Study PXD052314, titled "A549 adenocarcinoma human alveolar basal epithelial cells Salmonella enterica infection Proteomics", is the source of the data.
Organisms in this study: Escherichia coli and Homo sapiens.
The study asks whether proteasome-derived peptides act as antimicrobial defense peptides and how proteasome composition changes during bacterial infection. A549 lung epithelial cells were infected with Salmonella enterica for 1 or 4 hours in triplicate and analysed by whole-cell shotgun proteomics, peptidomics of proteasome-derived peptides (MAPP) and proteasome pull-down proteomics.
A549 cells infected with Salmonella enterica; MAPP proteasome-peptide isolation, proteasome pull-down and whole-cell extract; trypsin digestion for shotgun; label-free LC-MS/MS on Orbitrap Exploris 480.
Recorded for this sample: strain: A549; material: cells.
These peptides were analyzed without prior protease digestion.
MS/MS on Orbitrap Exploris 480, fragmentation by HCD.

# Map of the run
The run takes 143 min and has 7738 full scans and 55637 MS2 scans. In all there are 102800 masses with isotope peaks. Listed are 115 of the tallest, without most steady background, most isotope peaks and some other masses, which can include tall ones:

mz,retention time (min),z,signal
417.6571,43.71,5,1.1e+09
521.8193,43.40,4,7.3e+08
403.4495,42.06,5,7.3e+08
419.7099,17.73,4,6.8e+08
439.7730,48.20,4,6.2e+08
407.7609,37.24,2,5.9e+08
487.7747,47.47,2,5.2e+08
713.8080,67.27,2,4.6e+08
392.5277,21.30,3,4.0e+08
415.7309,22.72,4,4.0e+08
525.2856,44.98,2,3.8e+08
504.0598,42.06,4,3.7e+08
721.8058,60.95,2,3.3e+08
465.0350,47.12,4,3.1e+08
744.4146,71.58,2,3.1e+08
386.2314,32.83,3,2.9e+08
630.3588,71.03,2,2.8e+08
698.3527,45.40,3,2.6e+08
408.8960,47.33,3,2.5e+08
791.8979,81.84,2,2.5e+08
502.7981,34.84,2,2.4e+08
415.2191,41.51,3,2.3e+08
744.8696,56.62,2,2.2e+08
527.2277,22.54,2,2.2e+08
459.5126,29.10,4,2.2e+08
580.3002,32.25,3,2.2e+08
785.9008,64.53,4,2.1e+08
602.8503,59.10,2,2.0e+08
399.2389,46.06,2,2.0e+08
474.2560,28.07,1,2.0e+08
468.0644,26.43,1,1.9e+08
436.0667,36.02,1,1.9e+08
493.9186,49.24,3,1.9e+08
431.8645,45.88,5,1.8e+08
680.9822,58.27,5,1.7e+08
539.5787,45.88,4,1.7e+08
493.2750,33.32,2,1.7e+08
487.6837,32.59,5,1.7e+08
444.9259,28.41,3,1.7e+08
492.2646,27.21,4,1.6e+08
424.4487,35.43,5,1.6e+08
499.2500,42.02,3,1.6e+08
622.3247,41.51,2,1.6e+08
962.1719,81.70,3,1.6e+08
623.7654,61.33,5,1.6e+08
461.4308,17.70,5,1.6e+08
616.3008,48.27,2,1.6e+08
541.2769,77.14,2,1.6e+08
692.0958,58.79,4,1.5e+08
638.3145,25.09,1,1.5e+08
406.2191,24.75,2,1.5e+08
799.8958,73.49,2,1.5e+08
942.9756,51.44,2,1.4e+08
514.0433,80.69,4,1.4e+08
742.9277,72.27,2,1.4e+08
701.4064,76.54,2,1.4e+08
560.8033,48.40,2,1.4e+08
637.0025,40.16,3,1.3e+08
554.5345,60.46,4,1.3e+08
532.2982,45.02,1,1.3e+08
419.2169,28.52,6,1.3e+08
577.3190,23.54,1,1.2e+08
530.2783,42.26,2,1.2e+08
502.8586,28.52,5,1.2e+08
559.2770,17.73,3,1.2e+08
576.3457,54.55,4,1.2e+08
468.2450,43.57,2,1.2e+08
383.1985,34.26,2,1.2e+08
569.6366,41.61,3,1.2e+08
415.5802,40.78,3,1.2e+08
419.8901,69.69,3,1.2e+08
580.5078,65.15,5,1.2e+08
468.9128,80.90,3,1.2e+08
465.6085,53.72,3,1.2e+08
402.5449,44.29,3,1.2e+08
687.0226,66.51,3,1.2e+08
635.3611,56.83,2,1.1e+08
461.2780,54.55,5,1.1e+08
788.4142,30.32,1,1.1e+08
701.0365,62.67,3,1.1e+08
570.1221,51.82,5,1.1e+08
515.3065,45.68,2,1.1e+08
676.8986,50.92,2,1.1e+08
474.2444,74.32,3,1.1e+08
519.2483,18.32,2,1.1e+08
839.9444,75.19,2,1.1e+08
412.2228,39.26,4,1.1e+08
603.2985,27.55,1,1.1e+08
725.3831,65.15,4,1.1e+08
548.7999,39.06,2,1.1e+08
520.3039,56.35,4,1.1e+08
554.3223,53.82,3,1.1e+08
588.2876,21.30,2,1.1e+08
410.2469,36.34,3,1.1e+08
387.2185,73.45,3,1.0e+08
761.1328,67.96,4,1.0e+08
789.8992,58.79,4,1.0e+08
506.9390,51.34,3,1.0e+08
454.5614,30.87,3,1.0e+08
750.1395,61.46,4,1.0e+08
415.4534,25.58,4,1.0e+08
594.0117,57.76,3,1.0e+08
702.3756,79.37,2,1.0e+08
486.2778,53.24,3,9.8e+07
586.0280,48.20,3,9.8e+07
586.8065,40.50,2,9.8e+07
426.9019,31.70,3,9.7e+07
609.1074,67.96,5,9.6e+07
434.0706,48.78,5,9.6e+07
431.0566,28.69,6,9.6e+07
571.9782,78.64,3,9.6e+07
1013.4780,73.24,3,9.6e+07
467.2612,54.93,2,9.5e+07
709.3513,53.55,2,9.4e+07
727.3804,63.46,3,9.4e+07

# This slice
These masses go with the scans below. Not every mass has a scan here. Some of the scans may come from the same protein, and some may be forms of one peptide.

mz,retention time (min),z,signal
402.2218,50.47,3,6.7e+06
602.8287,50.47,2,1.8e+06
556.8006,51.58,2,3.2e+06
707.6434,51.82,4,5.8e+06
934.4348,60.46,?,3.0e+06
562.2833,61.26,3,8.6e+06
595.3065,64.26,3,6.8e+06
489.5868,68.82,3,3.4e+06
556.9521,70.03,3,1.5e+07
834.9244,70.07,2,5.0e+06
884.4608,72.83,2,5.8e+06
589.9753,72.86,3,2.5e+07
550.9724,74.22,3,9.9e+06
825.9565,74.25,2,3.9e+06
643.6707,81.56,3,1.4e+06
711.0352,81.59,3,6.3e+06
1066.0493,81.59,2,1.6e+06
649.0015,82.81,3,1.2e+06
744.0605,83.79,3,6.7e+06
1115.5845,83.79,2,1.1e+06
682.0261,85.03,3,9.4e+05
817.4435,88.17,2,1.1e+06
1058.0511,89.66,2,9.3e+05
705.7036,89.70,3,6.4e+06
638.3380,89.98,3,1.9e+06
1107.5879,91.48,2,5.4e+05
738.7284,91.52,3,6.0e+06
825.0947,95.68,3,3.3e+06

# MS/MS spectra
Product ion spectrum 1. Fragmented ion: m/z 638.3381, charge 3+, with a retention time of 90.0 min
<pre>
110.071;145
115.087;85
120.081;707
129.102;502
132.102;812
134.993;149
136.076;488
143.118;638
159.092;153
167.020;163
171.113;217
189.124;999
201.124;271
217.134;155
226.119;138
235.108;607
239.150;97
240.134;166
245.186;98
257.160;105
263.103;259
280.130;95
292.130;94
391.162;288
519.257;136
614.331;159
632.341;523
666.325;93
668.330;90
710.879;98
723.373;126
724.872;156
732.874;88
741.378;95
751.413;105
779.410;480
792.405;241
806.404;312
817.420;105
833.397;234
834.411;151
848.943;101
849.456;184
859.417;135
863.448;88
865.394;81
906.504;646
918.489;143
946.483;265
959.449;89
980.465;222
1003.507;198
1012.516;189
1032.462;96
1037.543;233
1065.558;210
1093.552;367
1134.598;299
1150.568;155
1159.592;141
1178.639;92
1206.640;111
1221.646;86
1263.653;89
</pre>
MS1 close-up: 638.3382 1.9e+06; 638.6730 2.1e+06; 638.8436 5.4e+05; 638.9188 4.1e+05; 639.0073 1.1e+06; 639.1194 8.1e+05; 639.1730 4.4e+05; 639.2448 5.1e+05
Candidates:
  DFQKIFPMGDRLYIGL	firm, 99%
Source protein: Proteasome subunit beta type-3 (PSMB3, P49720)
Interpreted peaks:
120.081 F immonium
132.102 y1
136.076 Y immonium
171.113 y2-H2O
189.124 y2
235.108 a2
257.160 QK internal
263.103 b2
391.162 b3
519.257 b4
614.331 b5-H2O
632.341 b5
668.330 b11(2+)
724.872 b12(2+)
751.413 a6
779.410 b6
806.404 b13(2+)
906.504 y8
1037.543 y9
1134.598 y10
1263.653 y11-H2O

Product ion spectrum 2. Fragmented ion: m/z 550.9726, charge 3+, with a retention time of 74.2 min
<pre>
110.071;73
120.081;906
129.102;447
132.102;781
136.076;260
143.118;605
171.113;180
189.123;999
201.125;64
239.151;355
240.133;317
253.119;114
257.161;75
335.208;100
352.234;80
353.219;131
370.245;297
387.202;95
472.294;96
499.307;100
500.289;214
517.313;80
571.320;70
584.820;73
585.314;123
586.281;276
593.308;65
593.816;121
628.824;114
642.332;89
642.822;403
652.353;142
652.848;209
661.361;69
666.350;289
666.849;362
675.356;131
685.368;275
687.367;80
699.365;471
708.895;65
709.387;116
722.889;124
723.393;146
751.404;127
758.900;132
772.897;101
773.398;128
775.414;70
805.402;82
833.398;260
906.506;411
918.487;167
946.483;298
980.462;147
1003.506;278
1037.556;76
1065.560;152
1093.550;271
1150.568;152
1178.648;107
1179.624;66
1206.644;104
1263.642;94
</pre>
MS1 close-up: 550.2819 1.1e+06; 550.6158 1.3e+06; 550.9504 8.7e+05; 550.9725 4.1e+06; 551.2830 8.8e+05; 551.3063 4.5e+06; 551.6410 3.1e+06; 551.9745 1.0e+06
Against scan 1, this peptide measures about 262.10 Da lighter. The peaks in common include that scan's y1, y2 and y8. Moved by the same mass, divided by the ion's charge: scan 1's b4 to 257.161 (b2 here), b5 to 370.245 (b3 here), b6 to 517.313 (b4 here), b13(2+) to 675.356 (b11(2+) here).
Candidates:
  QKIFPMGDRLYIGL	firm, 99%
Source protein: Proteasome subunit beta type-3 (PSMB3, P49720)
Interpreted peaks:
120.081 b2-H2O(2+)
132.102 y1
136.076 Y immonium
171.113 y2-H2O
189.123 y2
239.151 b2-H2O
240.133 b2-NH3
257.161 b2
352.234 b3-H2O
353.219 b3-NH3
370.245 b3
499.307 b4-H2O
500.289 b4-NH3
517.313 b4
584.820 b10-H2O(2+)
585.314 b10-NH3(2+)
666.350 b11-H2O(2+)
666.849 b11-NH3(2+)
675.356 b11(2+)
722.889 b12-H2O(2+)
723.393 b12-H2O(2+) iso1
751.404 b13-H2O(2+)
906.506 y8

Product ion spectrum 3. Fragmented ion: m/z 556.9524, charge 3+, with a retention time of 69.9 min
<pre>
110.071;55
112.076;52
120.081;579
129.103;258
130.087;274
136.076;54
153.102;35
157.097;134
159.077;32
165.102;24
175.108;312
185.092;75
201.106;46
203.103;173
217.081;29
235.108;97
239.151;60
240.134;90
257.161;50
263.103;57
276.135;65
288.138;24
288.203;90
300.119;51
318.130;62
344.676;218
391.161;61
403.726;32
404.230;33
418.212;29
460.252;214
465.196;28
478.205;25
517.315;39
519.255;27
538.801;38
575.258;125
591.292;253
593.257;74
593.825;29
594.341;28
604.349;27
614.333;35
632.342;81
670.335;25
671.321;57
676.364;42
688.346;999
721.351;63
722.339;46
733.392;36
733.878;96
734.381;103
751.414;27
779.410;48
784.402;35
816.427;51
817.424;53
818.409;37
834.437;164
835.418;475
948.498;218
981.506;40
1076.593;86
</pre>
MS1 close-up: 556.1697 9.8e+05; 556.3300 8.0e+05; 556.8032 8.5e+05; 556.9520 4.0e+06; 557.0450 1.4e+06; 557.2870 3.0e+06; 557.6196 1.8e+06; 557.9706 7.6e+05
Candidates:
  TTDFQKIFPMGDRL	firm, 99%
Source protein: Proteasome subunit beta type-3 (PSMB3, P49720)
Interpreted peaks:
120.081 F immonium
175.108 a2
185.092 b2-H2O
203.103 b2
217.081 TD internal
235.108 DF-CO internal
257.161 QK internal
263.103 DF internal
276.135 FQ internal
288.203 y2
300.119 b3-H2O
318.130 b3
344.676 y6(2+)
391.161 DFQ internal
404.230 FQK internal
418.212 y7(2+)
460.252 y4
465.196 b4
517.315 FQKI internal
519.255 DFQK internal
538.801 y9(2+)
591.292 y5
593.257 b5
593.825 y10-H2O(2+)
670.335 y6-H2O
671.321 y6-NH3
676.364 y11(2+)
688.346 y6
721.351 b6
733.878 y12(2+)
734.381 y12(2+) iso1
784.402 y13(2+)
816.427 b7-H2O
817.424 b7-H2O iso1
834.437 b7
835.418 y7
948.498 y8
981.506 b8
1076.593 y9

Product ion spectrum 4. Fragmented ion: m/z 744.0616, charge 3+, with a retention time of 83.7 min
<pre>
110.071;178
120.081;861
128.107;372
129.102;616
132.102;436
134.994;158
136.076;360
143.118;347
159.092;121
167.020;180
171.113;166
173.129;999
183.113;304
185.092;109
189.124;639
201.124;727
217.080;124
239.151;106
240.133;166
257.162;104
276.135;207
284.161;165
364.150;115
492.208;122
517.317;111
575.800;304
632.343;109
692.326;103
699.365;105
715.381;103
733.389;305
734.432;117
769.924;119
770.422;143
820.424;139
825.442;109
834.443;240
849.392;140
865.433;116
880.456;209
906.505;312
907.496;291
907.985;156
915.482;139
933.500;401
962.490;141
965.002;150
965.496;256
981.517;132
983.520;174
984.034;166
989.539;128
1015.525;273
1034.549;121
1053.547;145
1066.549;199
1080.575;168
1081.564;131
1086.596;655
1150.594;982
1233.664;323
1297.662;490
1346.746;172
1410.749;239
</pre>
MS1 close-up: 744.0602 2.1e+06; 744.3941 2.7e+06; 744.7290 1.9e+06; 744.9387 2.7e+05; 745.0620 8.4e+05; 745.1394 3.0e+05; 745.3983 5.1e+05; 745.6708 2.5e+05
Relative to scan 1, this peptide measures about 317.17 Da heavier. The peaks in common include scan 1's y1, y2 and y8.
Candidates:
  VTTDFQKIFPM[Oxidation]GDRLYIGL	good, 90%
Source protein: Proteasome subunit beta type-3 (PSMB3, P49720)
Interpreted peaks:
120.081 F immonium
132.102 y1
136.076 Y immonium
171.113 y2-H2O
173.129 a2
183.113 b2-H2O
189.124 y2
201.124 b2
217.080 TD internal
257.162 QK internal
276.135 FQ internal
284.161 b3-H2O
364.150 TDF internal
492.208 TDFQ internal
517.317 FQKI internal
575.800 y10(2+)
692.326 b6
769.924 y13(2+)
770.422 y13(2+) iso1
820.424 b7
825.442 y14-NH3(2+)
906.505 y8
907.496 y15(2+)
933.500 b8
965.002 y16(2+)
965.496 y16(2+) iso1
983.520 y17-CH4SO(2+)
989.539 y9-CH4SO
1015.525 y17(2+)
1053.547 y9
1080.575 b9
1086.596 y10-CH4SO
1150.594 y10
1233.664 y11-CH4SO
1297.662 y11
1346.746 y12-CH4SO
1410.749 y12

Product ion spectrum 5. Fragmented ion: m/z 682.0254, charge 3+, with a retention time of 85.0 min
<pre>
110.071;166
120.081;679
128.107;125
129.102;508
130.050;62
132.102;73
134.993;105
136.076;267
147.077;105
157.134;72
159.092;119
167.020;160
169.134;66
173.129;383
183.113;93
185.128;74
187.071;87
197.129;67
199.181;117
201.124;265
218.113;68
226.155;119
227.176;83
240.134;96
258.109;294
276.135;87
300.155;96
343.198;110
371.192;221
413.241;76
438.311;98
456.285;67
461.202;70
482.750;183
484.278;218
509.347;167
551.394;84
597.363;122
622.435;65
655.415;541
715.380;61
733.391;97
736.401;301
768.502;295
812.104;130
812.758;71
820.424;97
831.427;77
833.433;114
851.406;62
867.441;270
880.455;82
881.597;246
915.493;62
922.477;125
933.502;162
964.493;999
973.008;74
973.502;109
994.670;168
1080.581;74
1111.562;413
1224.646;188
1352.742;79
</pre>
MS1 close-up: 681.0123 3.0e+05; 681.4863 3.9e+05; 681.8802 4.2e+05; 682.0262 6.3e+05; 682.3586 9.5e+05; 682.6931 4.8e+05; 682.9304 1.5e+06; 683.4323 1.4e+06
Against scan 4, the neutral mass is about 186.11 Da lighter. Shared peaks include scan 4's b2, b7, b8, b9 and y1. Moved by the same mass, divided by the ion's charge: that scan's y9 to 867.441 (y7 here), y10 to 964.493 (y8 here), y10(2+) to 482.750 (y8(2+) here), y11 to 1111.562 (y9 here), y12 to 1224.646 (y10 here).
Candidates:
  VTTDFQKIFPMGDRLYI	firm, 99%
Source protein: Proteasome subunit beta type-3 (PSMB3, P49720)
Interpreted peaks:
120.081 F immonium
132.102 y1
136.076 Y immonium
173.129 a2
183.113 b2-H2O
201.124 b2
276.135 FQ internal
482.750 y8(2+)
736.401 y6
820.424 b7
867.441 y7
915.493 b8-H2O
922.477 y15(2+)
933.502 b8
964.493 y8
973.008 y16(2+)
973.502 y16(2+) iso1
1080.581 b9
1111.562 y9
1224.646 y10
1352.742 y11

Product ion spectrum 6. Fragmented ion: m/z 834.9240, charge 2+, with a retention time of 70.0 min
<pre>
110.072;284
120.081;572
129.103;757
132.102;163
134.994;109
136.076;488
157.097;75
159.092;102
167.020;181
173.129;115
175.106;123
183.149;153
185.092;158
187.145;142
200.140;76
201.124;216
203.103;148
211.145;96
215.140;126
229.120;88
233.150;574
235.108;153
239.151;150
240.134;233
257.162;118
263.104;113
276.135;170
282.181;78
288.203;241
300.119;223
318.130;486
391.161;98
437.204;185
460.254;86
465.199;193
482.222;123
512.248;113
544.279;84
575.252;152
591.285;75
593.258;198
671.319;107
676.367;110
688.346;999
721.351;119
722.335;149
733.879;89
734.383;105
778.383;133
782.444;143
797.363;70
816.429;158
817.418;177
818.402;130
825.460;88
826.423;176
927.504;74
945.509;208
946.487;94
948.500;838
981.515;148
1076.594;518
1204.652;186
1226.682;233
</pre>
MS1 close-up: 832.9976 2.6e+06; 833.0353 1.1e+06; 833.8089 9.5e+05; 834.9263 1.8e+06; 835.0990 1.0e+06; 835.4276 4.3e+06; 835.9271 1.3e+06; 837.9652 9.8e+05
Same neutral mass as scan 3, at another charge and at about the same time. The peaks in common include that scan's b8, y2, y4, y6, y8, y9, y11(2+) and y12(2+).
Candidates:
  TTDFQKIFPMGDRL	firm, 99%
Source protein: Proteasome subunit beta type-3 (PSMB3, P49720)
Interpreted peaks:
120.081 F immonium
132.102 y1
175.106 a2
185.092 b2-H2O
203.103 b2
235.108 DF-CO internal
257.162 QK internal
263.104 DF internal
276.135 FQ internal
288.203 y2
300.119 b3-H2O
318.130 b3
391.161 DFQ internal
437.204 a4
460.254 y4
465.199 b4
575.252 b5-H2O
593.258 b5
671.319 y6-NH3
676.367 y11(2+)
688.346 y6
721.351 b6
733.879 y12(2+)
734.383 y12(2+) iso1
816.429 b7-H2O
817.418 b7-NH3
948.500 y8
981.515 b8
1076.594 y9
1204.652 y10

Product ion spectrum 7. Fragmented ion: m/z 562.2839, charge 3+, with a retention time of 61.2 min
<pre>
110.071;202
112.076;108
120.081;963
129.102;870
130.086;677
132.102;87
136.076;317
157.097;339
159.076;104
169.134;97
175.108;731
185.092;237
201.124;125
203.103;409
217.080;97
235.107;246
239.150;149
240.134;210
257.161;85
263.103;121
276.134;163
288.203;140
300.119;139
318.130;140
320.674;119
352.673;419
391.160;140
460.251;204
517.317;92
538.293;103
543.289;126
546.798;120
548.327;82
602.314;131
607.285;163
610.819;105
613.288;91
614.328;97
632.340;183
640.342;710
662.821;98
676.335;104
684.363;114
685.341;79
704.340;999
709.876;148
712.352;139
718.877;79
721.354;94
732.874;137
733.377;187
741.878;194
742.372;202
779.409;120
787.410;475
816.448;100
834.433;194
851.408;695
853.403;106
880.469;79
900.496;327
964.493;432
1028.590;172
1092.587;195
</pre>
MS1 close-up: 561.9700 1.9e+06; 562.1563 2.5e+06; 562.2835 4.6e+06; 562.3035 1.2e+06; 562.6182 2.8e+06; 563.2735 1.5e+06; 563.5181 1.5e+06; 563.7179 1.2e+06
Compared with scan 3, the neutral mass is about 15.99 Da heavier. Shared peaks include scan 3's b2, b3, b6, b7, y2 and y4. Moved by the same mass, divided by the ion's charge: that scan's y5 to 607.285, y6 to 704.340, y6(2+) to 352.673, y7 to 851.408, y8 to 964.493.
Candidates:
  TTDFQKIFPM[Oxidation]GDRL	firm, 99%
Source protein: Proteasome subunit beta type-3 (PSMB3, P49720)
Interpreted peaks:
120.081 F immonium
132.102 y1
175.108 a2
185.092 b2-H2O
203.103 b2
217.080 TD internal
235.107 DF-CO internal
257.161 QK internal
263.103 DF internal
276.134 FQ internal
288.203 y2
300.119 b3-H2O
318.130 b3
320.674 y6-CH4SO(2+)
352.673 y6(2+)
391.160 DFQ internal
460.251 y4
517.317 FQKI internal
543.289 y5-CH4SO
546.798 y9(2+)
602.314 y10-NH3(2+)
607.285 y5
640.342 y6-CH4SO
684.363 y11(2+)
704.340 y6
709.876 y12-CH4SO(2+)
721.354 b6
732.874 y12-H2O(2+)
733.377 y12-H2O(2+) iso1
741.878 y12(2+)
787.410 y7-CH4SO
834.433 b7
851.408 y7
900.496 y8-CH4SO
964.493 y8
1028.590 y9-CH4SO
1092.587 y9

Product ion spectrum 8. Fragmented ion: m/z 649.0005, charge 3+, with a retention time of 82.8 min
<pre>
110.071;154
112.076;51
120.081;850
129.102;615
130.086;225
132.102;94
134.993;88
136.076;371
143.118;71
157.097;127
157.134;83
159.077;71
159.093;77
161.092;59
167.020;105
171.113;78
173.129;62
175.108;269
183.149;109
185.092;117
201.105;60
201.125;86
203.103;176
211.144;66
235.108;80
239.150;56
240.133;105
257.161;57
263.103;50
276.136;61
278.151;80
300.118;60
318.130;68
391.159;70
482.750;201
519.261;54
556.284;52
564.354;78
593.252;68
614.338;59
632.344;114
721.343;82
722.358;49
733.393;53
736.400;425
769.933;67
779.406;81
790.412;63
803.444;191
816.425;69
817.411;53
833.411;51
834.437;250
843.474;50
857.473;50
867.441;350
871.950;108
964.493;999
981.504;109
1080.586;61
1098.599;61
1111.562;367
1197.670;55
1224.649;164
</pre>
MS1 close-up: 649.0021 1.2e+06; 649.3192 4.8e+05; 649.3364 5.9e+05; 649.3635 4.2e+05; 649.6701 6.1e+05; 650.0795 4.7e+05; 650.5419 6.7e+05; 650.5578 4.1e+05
Compared with scan 5, the neutral mass is about 99.07 Da lighter. Shared peaks include that scan's y1, y6, y7, y8, y8(2+), y9 and y10. Shifted by that mass: scan 5's b8 to 834.437 (b7 here), b9 to 981.504 (b8 here).
Candidates:
  TTDFQKIFPMGDRLYI	firm, 99%
Source protein: Proteasome subunit beta type-3 (PSMB3, P49720)
Interpreted peaks:
120.081 F immonium
132.102 y1
136.076 Y immonium
175.108 a2
185.092 b2-H2O
203.103 b2
235.108 DF-CO internal
257.161 QK internal
263.103 DF internal
276.136 FQ internal
300.118 b3-H2O
318.130 b3
391.159 DFQ internal
482.750 y8(2+)
556.284 y9(2+)
564.354 y4
593.252 b5
736.400 y6
816.425 b7-H2O
817.411 b7-NH3
834.437 b7
867.441 y7
871.950 y14(2+)
964.493 y8
981.504 b8
1111.562 y9
1224.649 y10

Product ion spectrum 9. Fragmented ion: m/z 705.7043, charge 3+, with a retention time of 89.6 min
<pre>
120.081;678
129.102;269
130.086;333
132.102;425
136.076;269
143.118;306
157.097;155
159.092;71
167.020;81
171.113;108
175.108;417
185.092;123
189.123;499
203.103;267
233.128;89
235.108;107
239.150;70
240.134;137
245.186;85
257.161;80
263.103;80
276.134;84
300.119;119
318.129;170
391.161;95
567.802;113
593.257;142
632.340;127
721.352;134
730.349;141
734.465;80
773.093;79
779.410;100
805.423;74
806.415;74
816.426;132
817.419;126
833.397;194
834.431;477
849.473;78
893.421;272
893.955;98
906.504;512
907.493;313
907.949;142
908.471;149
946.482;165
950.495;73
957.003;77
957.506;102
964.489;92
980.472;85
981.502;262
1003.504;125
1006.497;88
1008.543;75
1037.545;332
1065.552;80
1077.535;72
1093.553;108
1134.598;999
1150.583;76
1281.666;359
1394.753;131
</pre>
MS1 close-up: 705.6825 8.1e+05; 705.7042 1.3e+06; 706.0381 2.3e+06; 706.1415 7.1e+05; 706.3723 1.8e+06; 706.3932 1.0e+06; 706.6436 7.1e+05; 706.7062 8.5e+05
Relative to scan 8, this peptide measures about 170.11 Da heavier. The peaks in common include that scan's b2, b3, b5, b7, b8 and y1. Shifted by that mass, divided by the ion's charge: that scan's y6 to 906.504 (y8 here), y7 to 1037.545 (y9 here), y8 to 1134.598 (y10 here), y8(2+) to 567.802 (y10(2+) here), y9 to 1281.666 (y11 here).
Candidates:
  TTDFQKIFPMGDRLYIGL	firm, 99%
Source protein: Proteasome subunit beta type-3 (PSMB3, P49720)
Interpreted peaks:
120.081 F immonium
132.102 y1
136.076 Y immonium
171.113 y2-H2O
175.108 a2
185.092 b2-H2O
189.123 y2
203.103 b2
235.108 DF-CO internal
257.161 QK internal
263.103 DF internal
276.134 FQ internal
300.119 b3-H2O
318.129 b3
391.161 DFQ internal
567.802 y10(2+)
593.257 b5
721.352 b6
816.426 b7-H2O
834.431 b7
906.504 y8
957.003 y16(2+)
957.506 y16(2+) iso1
981.502 b8
1037.545 y9
1134.598 y10
1281.666 y11
1394.753 y12

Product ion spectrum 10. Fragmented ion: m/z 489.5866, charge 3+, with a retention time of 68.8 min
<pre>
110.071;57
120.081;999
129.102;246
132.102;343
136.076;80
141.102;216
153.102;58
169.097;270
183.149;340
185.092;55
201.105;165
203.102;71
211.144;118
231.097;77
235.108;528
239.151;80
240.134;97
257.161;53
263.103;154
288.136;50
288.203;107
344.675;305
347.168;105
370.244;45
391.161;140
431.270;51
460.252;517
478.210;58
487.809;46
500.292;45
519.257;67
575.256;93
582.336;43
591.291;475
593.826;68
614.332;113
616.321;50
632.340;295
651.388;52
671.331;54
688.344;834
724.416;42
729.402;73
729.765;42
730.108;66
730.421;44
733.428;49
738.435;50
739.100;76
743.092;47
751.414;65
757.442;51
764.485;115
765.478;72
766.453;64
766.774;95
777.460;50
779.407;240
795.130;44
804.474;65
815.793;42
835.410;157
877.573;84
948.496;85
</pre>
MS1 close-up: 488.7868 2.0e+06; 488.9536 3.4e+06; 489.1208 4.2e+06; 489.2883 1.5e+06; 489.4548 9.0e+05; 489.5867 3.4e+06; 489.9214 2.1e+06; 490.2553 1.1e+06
Compared with scan 6, the neutral mass is about 202.10 Da lighter. The peaks in common include that scan's y1, y2, y4, y6 and y8. Moved by the same mass: that scan's b4 to 263.103 (b2 here), b5 to 391.161 (b3 here), b6 to 519.257 (b4 here), b8 to 779.407 (b6 here).
Candidates:
  DFQKIFPMGDRL	firm, 99%
Source protein: Proteasome subunit beta type-3 (PSMB3, P49720)
Interpreted peaks:
120.081 F immonium
132.102 y1
235.108 a2
257.161 QK internal
263.103 b2
288.203 y2
344.675 y6(2+)
370.244 QKI internal
391.161 b3
460.252 y4
519.257 b4
591.291 y5
593.826 y10-H2O(2+)
614.332 b5-H2O
632.340 b5
688.344 y6
751.414 a6
779.407 b6
835.410 y7
948.496 y8

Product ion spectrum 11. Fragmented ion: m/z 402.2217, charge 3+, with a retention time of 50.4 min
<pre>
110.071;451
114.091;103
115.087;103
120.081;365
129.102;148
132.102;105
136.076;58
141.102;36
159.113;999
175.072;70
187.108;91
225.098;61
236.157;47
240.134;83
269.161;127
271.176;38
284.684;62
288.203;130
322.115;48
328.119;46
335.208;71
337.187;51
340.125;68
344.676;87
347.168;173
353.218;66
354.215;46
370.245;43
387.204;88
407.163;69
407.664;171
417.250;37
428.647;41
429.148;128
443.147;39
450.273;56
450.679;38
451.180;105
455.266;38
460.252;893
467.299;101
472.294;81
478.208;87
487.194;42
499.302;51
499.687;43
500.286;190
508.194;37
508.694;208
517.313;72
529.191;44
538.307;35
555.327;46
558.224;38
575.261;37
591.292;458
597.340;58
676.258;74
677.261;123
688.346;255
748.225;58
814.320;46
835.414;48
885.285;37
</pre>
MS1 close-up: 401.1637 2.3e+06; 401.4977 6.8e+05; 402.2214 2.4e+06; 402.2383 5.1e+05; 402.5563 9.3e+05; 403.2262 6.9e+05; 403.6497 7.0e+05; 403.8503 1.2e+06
Against scan 10, the neutral mass is about 262.09 Da lighter. The peaks in common include that scan's y1, y2, y4, y5, y6, y6(2+) and y7. Moved by the same mass: scan 10's b5 to 370.245 (b3 here), b6 to 517.313 (b4 here).
Candidates:
  QKIFPMGDRL	firm, 99%
Source protein: Proteasome subunit beta type-3 (PSMB3, P49720)
Interpreted peaks:
114.091 y1-H2O
120.081 b2-H2O(2+)
132.102 y1
240.134 b2-NH3
271.176 y2-NH3
288.203 y2
344.676 y6(2+)
353.218 b3-NH3
370.245 b3
460.252 y4
499.302 b4-H2O
500.286 b4-NH3
517.313 b4
591.292 y5
597.340 b5-NH3
688.346 y6
835.414 y7

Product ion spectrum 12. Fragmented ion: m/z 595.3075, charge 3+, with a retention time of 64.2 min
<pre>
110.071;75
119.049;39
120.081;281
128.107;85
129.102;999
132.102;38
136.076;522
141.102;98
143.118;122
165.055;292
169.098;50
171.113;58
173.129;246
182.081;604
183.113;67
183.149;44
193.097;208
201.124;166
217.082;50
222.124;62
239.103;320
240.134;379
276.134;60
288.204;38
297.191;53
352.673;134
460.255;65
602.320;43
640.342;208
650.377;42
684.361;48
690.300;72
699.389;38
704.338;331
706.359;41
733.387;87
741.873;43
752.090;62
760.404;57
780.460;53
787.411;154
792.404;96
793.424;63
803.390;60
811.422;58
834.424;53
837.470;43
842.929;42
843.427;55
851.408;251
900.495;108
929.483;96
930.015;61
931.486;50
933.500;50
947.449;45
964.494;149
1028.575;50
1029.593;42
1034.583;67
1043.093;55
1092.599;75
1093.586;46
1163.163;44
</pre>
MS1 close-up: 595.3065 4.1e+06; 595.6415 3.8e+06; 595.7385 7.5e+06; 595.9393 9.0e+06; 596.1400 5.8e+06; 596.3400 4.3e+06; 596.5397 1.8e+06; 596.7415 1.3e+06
Against scan 7, the neutral mass is about 99.07 Da heavier. The peaks in common include scan 7's y4, y6, y6(2+), y7, y8, y9, y11(2+) and y12(2+). Moved by the same mass: that scan's b7 to 933.500 (b8 here).
Candidates:
  VTTDFQKIFPM[Oxidation]GDRL	firm, 99%
Source protein: Proteasome subunit beta type-3 (PSMB3, P49720)
Interpreted peaks:
120.081 F immonium
132.102 y1
173.129 a2
183.113 b2-H2O
201.124 b2
288.204 y2
352.673 y6(2+)
460.255 y4
602.320 y10-NH3(2+)
640.342 y6-CH4SO
684.361 y11(2+)
704.338 y6
741.873 y12(2+)
760.404 y13-CH4SO(2+)
787.411 y7-CH4SO
792.404 y13(2+)
803.390 b7-NH3
834.424 y14-NH3(2+)
842.929 y14(2+)
843.427 y14(2+) iso1
851.408 y7
900.495 y8-CH4SO
933.500 b8
947.449 y8-NH3
964.494 y8
1092.599 y9

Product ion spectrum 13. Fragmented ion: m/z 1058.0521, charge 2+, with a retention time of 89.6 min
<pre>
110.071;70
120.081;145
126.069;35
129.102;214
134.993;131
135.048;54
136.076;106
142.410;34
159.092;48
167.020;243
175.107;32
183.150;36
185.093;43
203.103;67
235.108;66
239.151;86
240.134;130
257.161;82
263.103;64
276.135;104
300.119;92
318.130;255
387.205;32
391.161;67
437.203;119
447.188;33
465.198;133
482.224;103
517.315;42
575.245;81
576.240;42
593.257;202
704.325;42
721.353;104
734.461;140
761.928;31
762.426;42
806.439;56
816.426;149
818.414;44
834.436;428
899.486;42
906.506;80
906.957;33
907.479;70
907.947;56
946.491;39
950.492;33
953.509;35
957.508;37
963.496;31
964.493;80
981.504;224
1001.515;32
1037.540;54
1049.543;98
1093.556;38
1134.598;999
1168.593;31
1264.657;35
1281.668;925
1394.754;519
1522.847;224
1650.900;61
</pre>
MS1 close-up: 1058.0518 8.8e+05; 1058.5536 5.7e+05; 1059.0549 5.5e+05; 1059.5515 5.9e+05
Same neutral mass as scan 9, in a different charge state and at about the same time. The peaks in common include scan 9's b6, b7, b8, y8, y9, y10, y11 and y12.
Candidates:
  TTDFQKIFPMGDRLYIGL	firm, 99%
Source protein: Proteasome subunit beta type-3 (PSMB3, P49720)
Interpreted peaks:
120.081 F immonium
136.076 Y immonium
175.107 a2
185.093 b2-H2O
203.103 b2
235.108 DF-CO internal
257.161 QK internal
263.103 DF internal
276.135 FQ internal
300.119 b3-H2O
318.130 b3
391.161 DFQ internal
437.203 a4
447.188 b4-H2O
465.198 b4
517.315 FQKI internal
575.245 b5-H2O
593.257 b5
704.325 b6-NH3
721.353 b6
734.461 y6
761.928 y13(2+)
762.426 y13(2+) iso1
806.439 a7
816.426 b7-H2O
834.436 b7
899.486 y15(2+)
906.506 y8
953.509 a8
963.496 b8-H2O
981.504 b8
1037.540 y9
1049.543 prec-NH3(2+)
1134.598 y10
1281.668 y11
1394.754 y12
1522.847 y13
1650.900 y14

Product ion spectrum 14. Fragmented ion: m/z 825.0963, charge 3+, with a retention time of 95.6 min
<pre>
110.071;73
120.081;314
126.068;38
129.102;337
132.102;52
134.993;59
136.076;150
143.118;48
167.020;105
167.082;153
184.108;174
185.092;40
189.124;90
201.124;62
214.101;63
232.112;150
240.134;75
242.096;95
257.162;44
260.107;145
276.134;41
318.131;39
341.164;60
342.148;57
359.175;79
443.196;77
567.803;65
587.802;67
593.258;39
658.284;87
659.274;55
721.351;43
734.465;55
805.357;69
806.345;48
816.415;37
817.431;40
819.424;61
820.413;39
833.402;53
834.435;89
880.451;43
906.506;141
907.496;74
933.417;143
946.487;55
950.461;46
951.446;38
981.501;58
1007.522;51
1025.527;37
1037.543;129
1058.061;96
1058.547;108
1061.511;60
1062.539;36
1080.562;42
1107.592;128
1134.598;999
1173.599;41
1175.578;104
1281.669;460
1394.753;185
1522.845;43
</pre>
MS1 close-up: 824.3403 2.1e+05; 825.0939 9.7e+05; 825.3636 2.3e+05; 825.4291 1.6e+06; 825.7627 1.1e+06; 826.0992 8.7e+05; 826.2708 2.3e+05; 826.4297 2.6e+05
Against scan 9, the neutral mass is about 358.18 Da heavier. The peaks in common include scan 9's y1, y2, y8, y9, y10, y10(2+), y11 and y12.
Candidates:
  QMVTTDFQKIFPMGDRLYIGL	good, 90%
Source protein: Proteasome subunit beta type-3 (PSMB3, P49720)
Interpreted peaks:
120.081 F immonium
132.102 y1
136.076 Y immonium
189.124 y2
201.124 VT internal
232.112 a2
242.096 b2-H2O
257.162 QK internal
260.107 b2
276.134 FQ internal
318.131 TTD internal
341.164 b3-H2O
342.148 b3-NH3
359.175 b3
443.196 b4-NH3
567.803 y10(2+)
587.802 b10-H2O(2+)
658.284 b6-H2O
659.274 b6-NH3
805.357 b7-H2O
806.345 b7-NH3
819.424 prec-NH3(3+)
906.506 y8
933.417 b8-H2O
1007.522 y17(2+)
1037.543 y9
1058.061 y18(2+)
1061.511 b9-H2O
1107.592 y19(2+)
1134.598 y10
1175.578 b10-NH3
1281.669 y11
1394.753 y12
1522.845 y13

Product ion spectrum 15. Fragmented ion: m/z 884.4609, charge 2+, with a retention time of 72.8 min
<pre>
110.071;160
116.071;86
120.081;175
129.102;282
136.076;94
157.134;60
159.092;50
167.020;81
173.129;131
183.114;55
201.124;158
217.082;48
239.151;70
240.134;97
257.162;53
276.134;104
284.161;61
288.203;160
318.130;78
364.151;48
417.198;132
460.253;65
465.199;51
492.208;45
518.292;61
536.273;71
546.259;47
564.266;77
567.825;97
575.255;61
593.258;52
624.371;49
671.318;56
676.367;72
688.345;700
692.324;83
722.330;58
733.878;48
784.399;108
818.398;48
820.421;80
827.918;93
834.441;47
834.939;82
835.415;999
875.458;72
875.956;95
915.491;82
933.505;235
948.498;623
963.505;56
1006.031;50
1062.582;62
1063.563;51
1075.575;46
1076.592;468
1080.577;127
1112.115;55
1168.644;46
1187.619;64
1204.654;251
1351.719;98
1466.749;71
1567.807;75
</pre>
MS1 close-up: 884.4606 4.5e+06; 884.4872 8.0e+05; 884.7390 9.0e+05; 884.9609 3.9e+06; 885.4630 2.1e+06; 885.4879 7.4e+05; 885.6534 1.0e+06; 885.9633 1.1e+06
Against scan 12, the neutral mass is about 15.99 Da lighter. The peaks in common include scan 12's b2, b8, y2 and y4. Moved by the same mass, divided by the ion's charge: scan 12's y6 to 688.345, y7 to 835.415, y8 to 948.498, y9 to 1076.592, y11(2+) to 676.367.
Candidates:
  VTTDFQKIFPMGDRL	firm, 99%
Source protein: Proteasome subunit beta type-3 (PSMB3, P49720)
Interpreted peaks:
120.081 F immonium
173.129 a2
183.114 b2-H2O
201.124 b2
217.082 TD internal
257.162 QK internal
276.134 FQ internal
284.161 b3-H2O
288.203 y2
318.130 TTD internal
364.151 TDF internal
417.198 b4
460.253 y4
465.199 TTDF internal
492.208 TDFQ internal
536.273 a5
546.259 b5-H2O
564.266 b5
671.318 y6-NH3
676.367 y11(2+)
688.345 y6
692.324 b6
733.878 y12(2+)
784.399 y13(2+)
820.421 b7
835.415 y7
875.458 prec-H2O(2+)
875.956 prec-H2O(2+) iso1
915.491 b8-H2O
933.505 b8
948.498 y8
1076.592 y9
1080.577 b9
1187.619 y10-NH3
1204.654 y10
1351.719 y11
1466.749 y12
1567.807 y13

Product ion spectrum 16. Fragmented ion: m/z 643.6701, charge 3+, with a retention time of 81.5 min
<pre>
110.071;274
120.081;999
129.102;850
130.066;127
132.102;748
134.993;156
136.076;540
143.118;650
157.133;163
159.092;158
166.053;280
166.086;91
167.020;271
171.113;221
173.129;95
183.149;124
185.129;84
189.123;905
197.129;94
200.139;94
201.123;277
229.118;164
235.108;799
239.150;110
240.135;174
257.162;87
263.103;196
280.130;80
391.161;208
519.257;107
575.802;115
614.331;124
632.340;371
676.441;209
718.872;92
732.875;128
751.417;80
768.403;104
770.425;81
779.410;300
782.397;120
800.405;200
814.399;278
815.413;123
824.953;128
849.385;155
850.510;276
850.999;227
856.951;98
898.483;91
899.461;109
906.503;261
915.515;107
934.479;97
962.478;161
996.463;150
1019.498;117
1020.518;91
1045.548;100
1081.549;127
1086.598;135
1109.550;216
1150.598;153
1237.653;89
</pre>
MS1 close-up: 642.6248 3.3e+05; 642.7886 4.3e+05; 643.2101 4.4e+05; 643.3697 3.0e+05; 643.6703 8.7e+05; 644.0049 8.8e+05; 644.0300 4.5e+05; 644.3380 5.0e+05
Compared with scan 1, the neutral mass is about 16.00 Da heavier. The peaks in common include scan 1's b2, b3, b4, b5, b6, y1, y2 and y8. Shifted by that mass, divided by the ion's charge: that scan's b12(2+) to 732.875, b13(2+) to 814.399, y10 to 1150.598.
Candidates:
  DFQKIFPM[Oxidation]GDRLYIGL	firm, 99%
Source protein: Proteasome subunit beta type-3 (PSMB3, P49720)
Interpreted peaks:
120.081 F immonium
132.102 y1
136.076 Y immonium
171.113 y2-H2O
189.123 y2
235.108 a2
257.162 QK internal
263.103 b2
391.161 b3
519.257 b4
575.802 y10(2+)
614.331 b5-H2O
632.340 b5
732.875 b12(2+)
751.417 a6
779.410 b6
814.399 b13(2+)
824.953 y14-H2O(2+)
898.483 y15-H2O(2+)
899.461 b15(2+)
906.503 y8
1086.598 y10-CH4SO
1150.598 y10

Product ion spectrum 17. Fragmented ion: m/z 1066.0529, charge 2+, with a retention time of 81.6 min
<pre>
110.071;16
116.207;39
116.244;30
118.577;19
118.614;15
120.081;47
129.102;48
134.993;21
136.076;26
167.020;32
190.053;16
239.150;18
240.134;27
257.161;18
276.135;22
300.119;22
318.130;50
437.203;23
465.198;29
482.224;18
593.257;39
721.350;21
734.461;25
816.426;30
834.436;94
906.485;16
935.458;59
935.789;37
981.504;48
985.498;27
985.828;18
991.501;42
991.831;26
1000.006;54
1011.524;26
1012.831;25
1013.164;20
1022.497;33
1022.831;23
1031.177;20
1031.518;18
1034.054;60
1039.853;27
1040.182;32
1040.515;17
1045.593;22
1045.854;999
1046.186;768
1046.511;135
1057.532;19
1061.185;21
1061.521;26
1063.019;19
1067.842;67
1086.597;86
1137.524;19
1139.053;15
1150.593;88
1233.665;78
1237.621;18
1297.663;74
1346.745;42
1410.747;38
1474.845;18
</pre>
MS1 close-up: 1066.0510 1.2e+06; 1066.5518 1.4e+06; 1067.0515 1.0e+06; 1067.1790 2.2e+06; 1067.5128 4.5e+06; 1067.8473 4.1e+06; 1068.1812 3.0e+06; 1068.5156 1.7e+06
Relative to scan 9, this peptide measures about 16.00 Da heavier. Recurring here: that scan's b3, b5, b6, b7 and b8. Shifted by that mass: that scan's y10 to 1150.593, y11 to 1297.663, y12 to 1410.747.
Candidates:
  TTDFQKIFPM[Oxidation]GDRLYIGL	good, 90%
Source protein: Proteasome subunit beta type-3 (PSMB3, P49720)
Interpreted peaks:
120.081 F immonium
136.076 Y immonium
300.119 b3-H2O
318.130 b3
437.203 a4
465.198 b4
593.257 b5
721.350 b6
734.461 y6
816.426 b7-H2O
834.436 b7
981.504 b8
991.501 b17-H2O(2+)
1034.054 prec-CH4SO(2+)
1057.532 prec-NH3(2+)
1086.597 y10-CH4SO
1150.593 y10
1233.665 y11-CH4SO
1297.663 y11
1346.745 y12-CH4SO
1410.747 y12
1474.845 y13-CH4SO

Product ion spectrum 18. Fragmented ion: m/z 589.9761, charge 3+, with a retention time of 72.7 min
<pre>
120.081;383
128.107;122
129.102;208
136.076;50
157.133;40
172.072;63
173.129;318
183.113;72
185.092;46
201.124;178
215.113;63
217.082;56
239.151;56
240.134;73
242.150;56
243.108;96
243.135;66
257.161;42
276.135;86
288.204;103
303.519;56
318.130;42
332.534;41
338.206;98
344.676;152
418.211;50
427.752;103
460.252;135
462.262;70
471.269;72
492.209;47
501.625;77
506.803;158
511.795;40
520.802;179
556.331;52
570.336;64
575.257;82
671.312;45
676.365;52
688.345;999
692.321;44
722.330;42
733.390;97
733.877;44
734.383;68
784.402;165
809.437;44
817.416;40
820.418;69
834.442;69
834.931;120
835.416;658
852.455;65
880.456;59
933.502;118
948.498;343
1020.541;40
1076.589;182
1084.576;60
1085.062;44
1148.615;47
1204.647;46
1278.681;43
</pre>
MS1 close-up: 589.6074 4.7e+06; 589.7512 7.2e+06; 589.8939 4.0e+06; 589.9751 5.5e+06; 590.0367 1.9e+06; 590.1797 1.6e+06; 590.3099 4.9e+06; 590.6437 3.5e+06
The same neutral mass as scan 15, at another charge and at about the same time. Recurring here: that scan's y6, y7, y8, y9, y10, y11(2+), y12(2+) and y13(2+).
Candidates:
  VTTDFQKIFPMGDRL	firm, 99%
Source protein: Proteasome subunit beta type-3 (PSMB3, P49720)
Interpreted peaks:
120.081 F immonium
173.129 a2
183.113 b2-H2O
201.124 b2
217.082 TD internal
257.161 QK internal
276.135 FQ internal
288.204 y2
318.130 TTD internal
344.676 y6(2+)
418.211 y7(2+)
460.252 y4
492.209 TDFQ internal
671.312 y6-NH3
676.365 y11(2+)
688.345 y6
692.321 b6
733.877 y12(2+)
734.383 y12(2+) iso1
784.402 y13(2+)
820.418 b7
834.931 y14(2+)
835.416 y7
933.502 b8
948.498 y8
1076.589 y9
1204.647 y10

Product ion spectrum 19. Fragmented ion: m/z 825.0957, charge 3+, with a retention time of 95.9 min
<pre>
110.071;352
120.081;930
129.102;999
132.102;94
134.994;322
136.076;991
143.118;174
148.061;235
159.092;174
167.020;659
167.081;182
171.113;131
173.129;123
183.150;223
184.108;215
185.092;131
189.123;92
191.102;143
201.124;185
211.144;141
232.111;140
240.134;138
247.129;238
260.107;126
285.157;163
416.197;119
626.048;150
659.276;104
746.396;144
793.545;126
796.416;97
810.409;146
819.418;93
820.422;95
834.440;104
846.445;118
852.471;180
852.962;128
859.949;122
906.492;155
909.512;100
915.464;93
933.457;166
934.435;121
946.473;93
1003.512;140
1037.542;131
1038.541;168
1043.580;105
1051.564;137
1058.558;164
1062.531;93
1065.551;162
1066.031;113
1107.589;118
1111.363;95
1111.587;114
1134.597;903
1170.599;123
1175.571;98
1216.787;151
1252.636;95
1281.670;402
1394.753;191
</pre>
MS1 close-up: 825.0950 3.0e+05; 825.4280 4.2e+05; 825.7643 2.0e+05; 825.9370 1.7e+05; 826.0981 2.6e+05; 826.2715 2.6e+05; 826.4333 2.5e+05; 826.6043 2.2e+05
The same precursor as scan 14 and at about the same time. Shared peaks include scan 14's b2, y1, y2, y9, y10, y11, y12 and y19(2+).
Candidates:
  QMVTTDFQKIFPMGDRLYIGL	good, 90%
Source protein: Proteasome subunit beta type-3 (PSMB3, P49720)
Interpreted peaks:
120.081 F immonium
132.102 y1
136.076 Y immonium
171.113 y2-H2O
189.123 y2
232.111 a2
260.107 b2
659.276 b6-NH3
819.418 prec-NH3(3+)
1037.542 y9
1038.541 y9 iso1
1107.589 y19(2+)
1134.597 y10
1175.571 b10-NH3
1281.670 y11
1394.753 y12

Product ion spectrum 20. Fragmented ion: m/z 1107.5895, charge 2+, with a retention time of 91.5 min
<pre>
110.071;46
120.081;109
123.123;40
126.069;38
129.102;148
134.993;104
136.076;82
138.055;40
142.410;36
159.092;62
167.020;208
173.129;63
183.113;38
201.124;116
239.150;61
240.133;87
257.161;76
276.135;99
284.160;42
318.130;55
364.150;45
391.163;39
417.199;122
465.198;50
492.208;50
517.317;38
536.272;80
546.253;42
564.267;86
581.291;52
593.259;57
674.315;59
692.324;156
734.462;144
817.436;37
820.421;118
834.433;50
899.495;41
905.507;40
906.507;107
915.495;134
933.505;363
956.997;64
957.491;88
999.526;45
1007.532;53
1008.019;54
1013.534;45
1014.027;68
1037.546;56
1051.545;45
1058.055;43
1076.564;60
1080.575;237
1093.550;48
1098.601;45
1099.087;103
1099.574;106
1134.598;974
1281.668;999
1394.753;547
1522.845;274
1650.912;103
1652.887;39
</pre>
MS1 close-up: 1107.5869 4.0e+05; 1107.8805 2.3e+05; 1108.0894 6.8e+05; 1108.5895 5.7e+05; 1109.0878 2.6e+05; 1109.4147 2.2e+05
Against scan 4, this peptide measures about 16.00 Da lighter. The peaks in common include that scan's b2, b6, b7, b8, b9 and y8. Shifted by that mass, divided by the ion's charge: scan 4's y9 to 1037.546, y10 to 1134.598, y11 to 1281.668, y12 to 1394.753, y15(2+) to 899.495.
Candidates:
  VTTDFQKIFPMGDRLYIGL	firm, 99%
Source protein: Proteasome subunit beta type-3 (PSMB3, P49720)
Interpreted peaks:
120.081 F immonium
136.076 Y immonium
173.129 a2
183.113 b2-H2O
201.124 b2
257.161 QK internal
276.135 FQ internal
284.160 b3-H2O
318.130 TTD internal
364.150 TDF internal
391.163 DFQ internal
417.199 b4
465.198 TTDF internal
492.208 TDFQ internal
517.317 FQKI internal
536.272 a5
546.253 b5-H2O
564.267 b5
674.315 b6-H2O
692.324 b6
734.462 y6
817.436 y14-NH3(2+)
820.421 b7
899.495 y15(2+)
905.507 a8
906.507 y8
915.495 b8-H2O
933.505 b8
1007.532 y17(2+)
1013.534 b17(2+)
1014.027 b17(2+) iso1
1037.546 y9
1058.055 y18(2+)
1080.575 b9
1134.598 y10
1281.668 y11
1394.753 y12
1522.845 y13
1650.912 y14

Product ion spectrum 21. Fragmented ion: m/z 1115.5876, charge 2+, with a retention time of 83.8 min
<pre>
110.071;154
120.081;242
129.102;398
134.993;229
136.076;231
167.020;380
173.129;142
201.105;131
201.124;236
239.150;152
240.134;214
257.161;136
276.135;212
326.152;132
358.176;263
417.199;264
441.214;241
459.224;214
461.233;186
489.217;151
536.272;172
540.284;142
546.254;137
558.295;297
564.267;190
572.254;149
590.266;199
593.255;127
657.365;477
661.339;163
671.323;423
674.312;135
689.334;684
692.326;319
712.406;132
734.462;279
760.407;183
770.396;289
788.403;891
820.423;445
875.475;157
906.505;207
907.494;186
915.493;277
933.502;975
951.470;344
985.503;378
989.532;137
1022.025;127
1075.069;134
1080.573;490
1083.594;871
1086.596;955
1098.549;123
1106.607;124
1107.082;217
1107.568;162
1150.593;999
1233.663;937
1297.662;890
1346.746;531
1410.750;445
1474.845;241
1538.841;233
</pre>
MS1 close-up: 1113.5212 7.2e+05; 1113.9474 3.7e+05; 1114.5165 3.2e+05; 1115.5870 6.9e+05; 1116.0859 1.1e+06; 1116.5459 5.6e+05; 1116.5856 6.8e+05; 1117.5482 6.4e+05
Same neutral mass as scan 4, at another charge and at about the same time. The peaks in common include that scan's b7, b8, b9, y8, y10, y11, y12 and y15(2+).
Candidates:
  VTTDFQKIFPM[Oxidation]GDRLYIGL	firm, 99%
Source protein: Proteasome subunit beta type-3 (PSMB3, P49720)
Interpreted peaks:
120.081 F immonium
136.076 Y immonium
173.129 a2
201.124 b2
417.199 b4
536.272 a5
546.254 b5-H2O
564.267 b5
674.312 b6-H2O
692.326 b6
734.462 y6
820.423 b7
906.505 y8
907.494 y15(2+)
915.493 b8-H2O
933.502 b8
1080.573 b9
1086.596 y10-CH4SO
1150.593 y10
1233.663 y11-CH4SO
1297.662 y11
1346.746 y12-CH4SO
1410.750 y12
1474.845 y13-CH4SO
1538.841 y13

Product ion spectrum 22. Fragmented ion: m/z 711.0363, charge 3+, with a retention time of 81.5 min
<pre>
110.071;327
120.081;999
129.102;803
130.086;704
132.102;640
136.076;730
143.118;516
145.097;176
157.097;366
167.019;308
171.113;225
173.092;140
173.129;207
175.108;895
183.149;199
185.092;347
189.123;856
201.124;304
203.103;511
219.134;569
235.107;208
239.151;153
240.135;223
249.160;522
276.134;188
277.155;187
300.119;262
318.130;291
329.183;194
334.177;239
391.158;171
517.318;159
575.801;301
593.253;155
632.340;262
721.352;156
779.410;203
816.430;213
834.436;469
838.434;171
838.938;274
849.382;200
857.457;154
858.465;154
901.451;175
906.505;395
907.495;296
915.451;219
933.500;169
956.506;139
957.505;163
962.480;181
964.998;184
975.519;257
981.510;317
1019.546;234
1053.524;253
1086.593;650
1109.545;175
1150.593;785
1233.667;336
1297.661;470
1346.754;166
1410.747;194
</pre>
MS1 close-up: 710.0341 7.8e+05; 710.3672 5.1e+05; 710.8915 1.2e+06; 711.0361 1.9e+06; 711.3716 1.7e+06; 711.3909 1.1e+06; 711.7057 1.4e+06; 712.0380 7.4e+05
Same neutral mass as scan 17, at another charge and at about the same time. Shared peaks include scan 17's b3, b5, b6, b7, b8, y10, y11 and y12.
Candidates:
  TTDFQKIFPM[Oxidation]GDRLYIGL	firm, 99%
Source protein: Proteasome subunit beta type-3 (PSMB3, P49720)
Interpreted peaks:
120.081 F immonium
132.102 y1
136.076 Y immonium
171.113 y2-H2O
175.108 a2
185.092 b2-H2O
189.123 y2
203.103 b2
249.160 LY-CO internal
276.134 FQ internal
277.155 LY internal
300.119 b3-H2O
318.130 b3
334.177 YIG internal
391.158 DFQ internal
575.801 y10(2+)
593.253 b5
721.352 b6
816.430 b7-H2O
834.436 b7
906.505 y8
907.495 y15(2+)
915.451 b15(2+)
964.998 y16(2+)
981.510 b8
1086.593 y10-CH4SO
1150.593 y10
1233.667 y11-CH4SO
1297.661 y11
1346.754 y12-CH4SO
1410.747 y12

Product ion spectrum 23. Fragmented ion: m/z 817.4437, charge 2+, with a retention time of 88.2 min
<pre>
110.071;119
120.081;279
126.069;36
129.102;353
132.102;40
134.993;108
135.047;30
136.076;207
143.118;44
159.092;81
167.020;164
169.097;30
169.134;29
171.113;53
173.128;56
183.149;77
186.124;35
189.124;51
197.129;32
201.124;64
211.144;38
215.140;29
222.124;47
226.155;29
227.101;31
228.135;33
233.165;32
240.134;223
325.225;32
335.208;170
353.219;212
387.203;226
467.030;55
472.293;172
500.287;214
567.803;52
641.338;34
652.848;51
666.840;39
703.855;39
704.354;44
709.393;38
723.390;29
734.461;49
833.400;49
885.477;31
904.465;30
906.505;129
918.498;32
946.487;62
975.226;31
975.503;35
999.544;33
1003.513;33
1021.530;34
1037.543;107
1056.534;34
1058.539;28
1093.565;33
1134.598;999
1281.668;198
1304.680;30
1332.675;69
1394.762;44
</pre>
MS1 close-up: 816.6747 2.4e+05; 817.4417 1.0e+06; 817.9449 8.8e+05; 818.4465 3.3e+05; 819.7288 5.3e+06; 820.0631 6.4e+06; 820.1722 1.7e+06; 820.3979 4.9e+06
Relative to scan 2, the neutral mass is about 17.02 Da lighter. The peaks in common include that scan's y1, y2 and y8. Shifted by that mass, divided by the ion's charge: that scan's b2 to 240.134, b3 to 353.219, b4 to 500.287, b11(2+) to 666.840.
Candidates:
  [Gln->pyro-Glu]-QKIFPMGDRLYIGL	firm, 99%
Source protein: Proteasome subunit beta type-3 (PSMB3, P49720)
Interpreted peaks:
120.081 F immonium
132.102 y1
136.076 Y immonium
171.113 y2-H2O
189.124 y2
222.124 b2-H2O
240.134 b2
325.225 a3
335.208 b3-H2O
353.219 b3
472.293 a4
500.287 b4
567.803 y10(2+)
641.338 y11(2+)
666.840 b11(2+)
723.390 b12(2+)
734.461 y6
906.505 y8
1037.543 y9
1056.534 b9
1134.598 y10
1281.668 y11
1304.680 a11
1332.675 b11
1394.762 y12

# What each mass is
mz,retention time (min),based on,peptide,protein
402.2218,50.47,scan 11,QKIFPMGDRL,PSMB3
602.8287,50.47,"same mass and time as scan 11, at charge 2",QKIFPMGDRL,PSMB3
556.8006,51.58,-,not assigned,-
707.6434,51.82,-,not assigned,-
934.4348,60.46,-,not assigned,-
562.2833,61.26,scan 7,TTDFQKIFPM[Oxidation]GDRL,PSMB3
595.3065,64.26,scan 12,VTTDFQKIFPM[Oxidation]GDRL,PSMB3
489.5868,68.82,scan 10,DFQKIFPMGDRL,PSMB3
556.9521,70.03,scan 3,TTDFQKIFPMGDRL,PSMB3
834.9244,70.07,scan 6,TTDFQKIFPMGDRL,PSMB3
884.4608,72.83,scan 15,VTTDFQKIFPMGDRL,PSMB3
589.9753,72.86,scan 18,VTTDFQKIFPMGDRL,PSMB3
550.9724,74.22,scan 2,QKIFPMGDRLYIGL,PSMB3
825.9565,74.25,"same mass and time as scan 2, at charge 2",QKIFPMGDRLYIGL,PSMB3
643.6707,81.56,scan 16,DFQKIFPM[Oxidation]GDRLYIGL,PSMB3
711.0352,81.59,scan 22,TTDFQKIFPM[Oxidation]GDRLYIGL,PSMB3
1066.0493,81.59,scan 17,TTDFQKIFPM[Oxidation]GDRLYIGL,PSMB3
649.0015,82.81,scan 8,TTDFQKIFPMGDRLYI,PSMB3
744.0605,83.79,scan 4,VTTDFQKIFPM[Oxidation]GDRLYIGL,PSMB3
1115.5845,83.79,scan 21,VTTDFQKIFPM[Oxidation]GDRLYIGL,PSMB3
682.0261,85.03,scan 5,VTTDFQKIFPMGDRLYI,PSMB3
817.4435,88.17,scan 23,[Gln->pyro-Glu]-QKIFPMGDRLYIGL,PSMB3
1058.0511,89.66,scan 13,TTDFQKIFPMGDRLYIGL,PSMB3
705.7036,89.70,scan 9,TTDFQKIFPMGDRLYIGL,PSMB3
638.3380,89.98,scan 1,DFQKIFPMGDRLYIGL,PSMB3
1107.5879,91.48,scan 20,VTTDFQKIFPMGDRLYIGL,PSMB3
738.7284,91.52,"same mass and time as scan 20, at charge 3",VTTDFQKIFPMGDRLYIGL,PSMB3
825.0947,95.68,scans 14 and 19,QMVTTDFQKIFPMGDRLYIGL,PSMB3

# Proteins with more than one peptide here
- Scans 1, 2, 3, 4, 5, 6, 7, 8, 9, 10, 11, 12, 13, 14, 15, 16, 17, 18, 19, 20, 21, 22 and 23: 11 peptides of Proteasome subunit beta type-3 (PSMB3, P49720). These scans cover residues 33-53 of its 205 residues.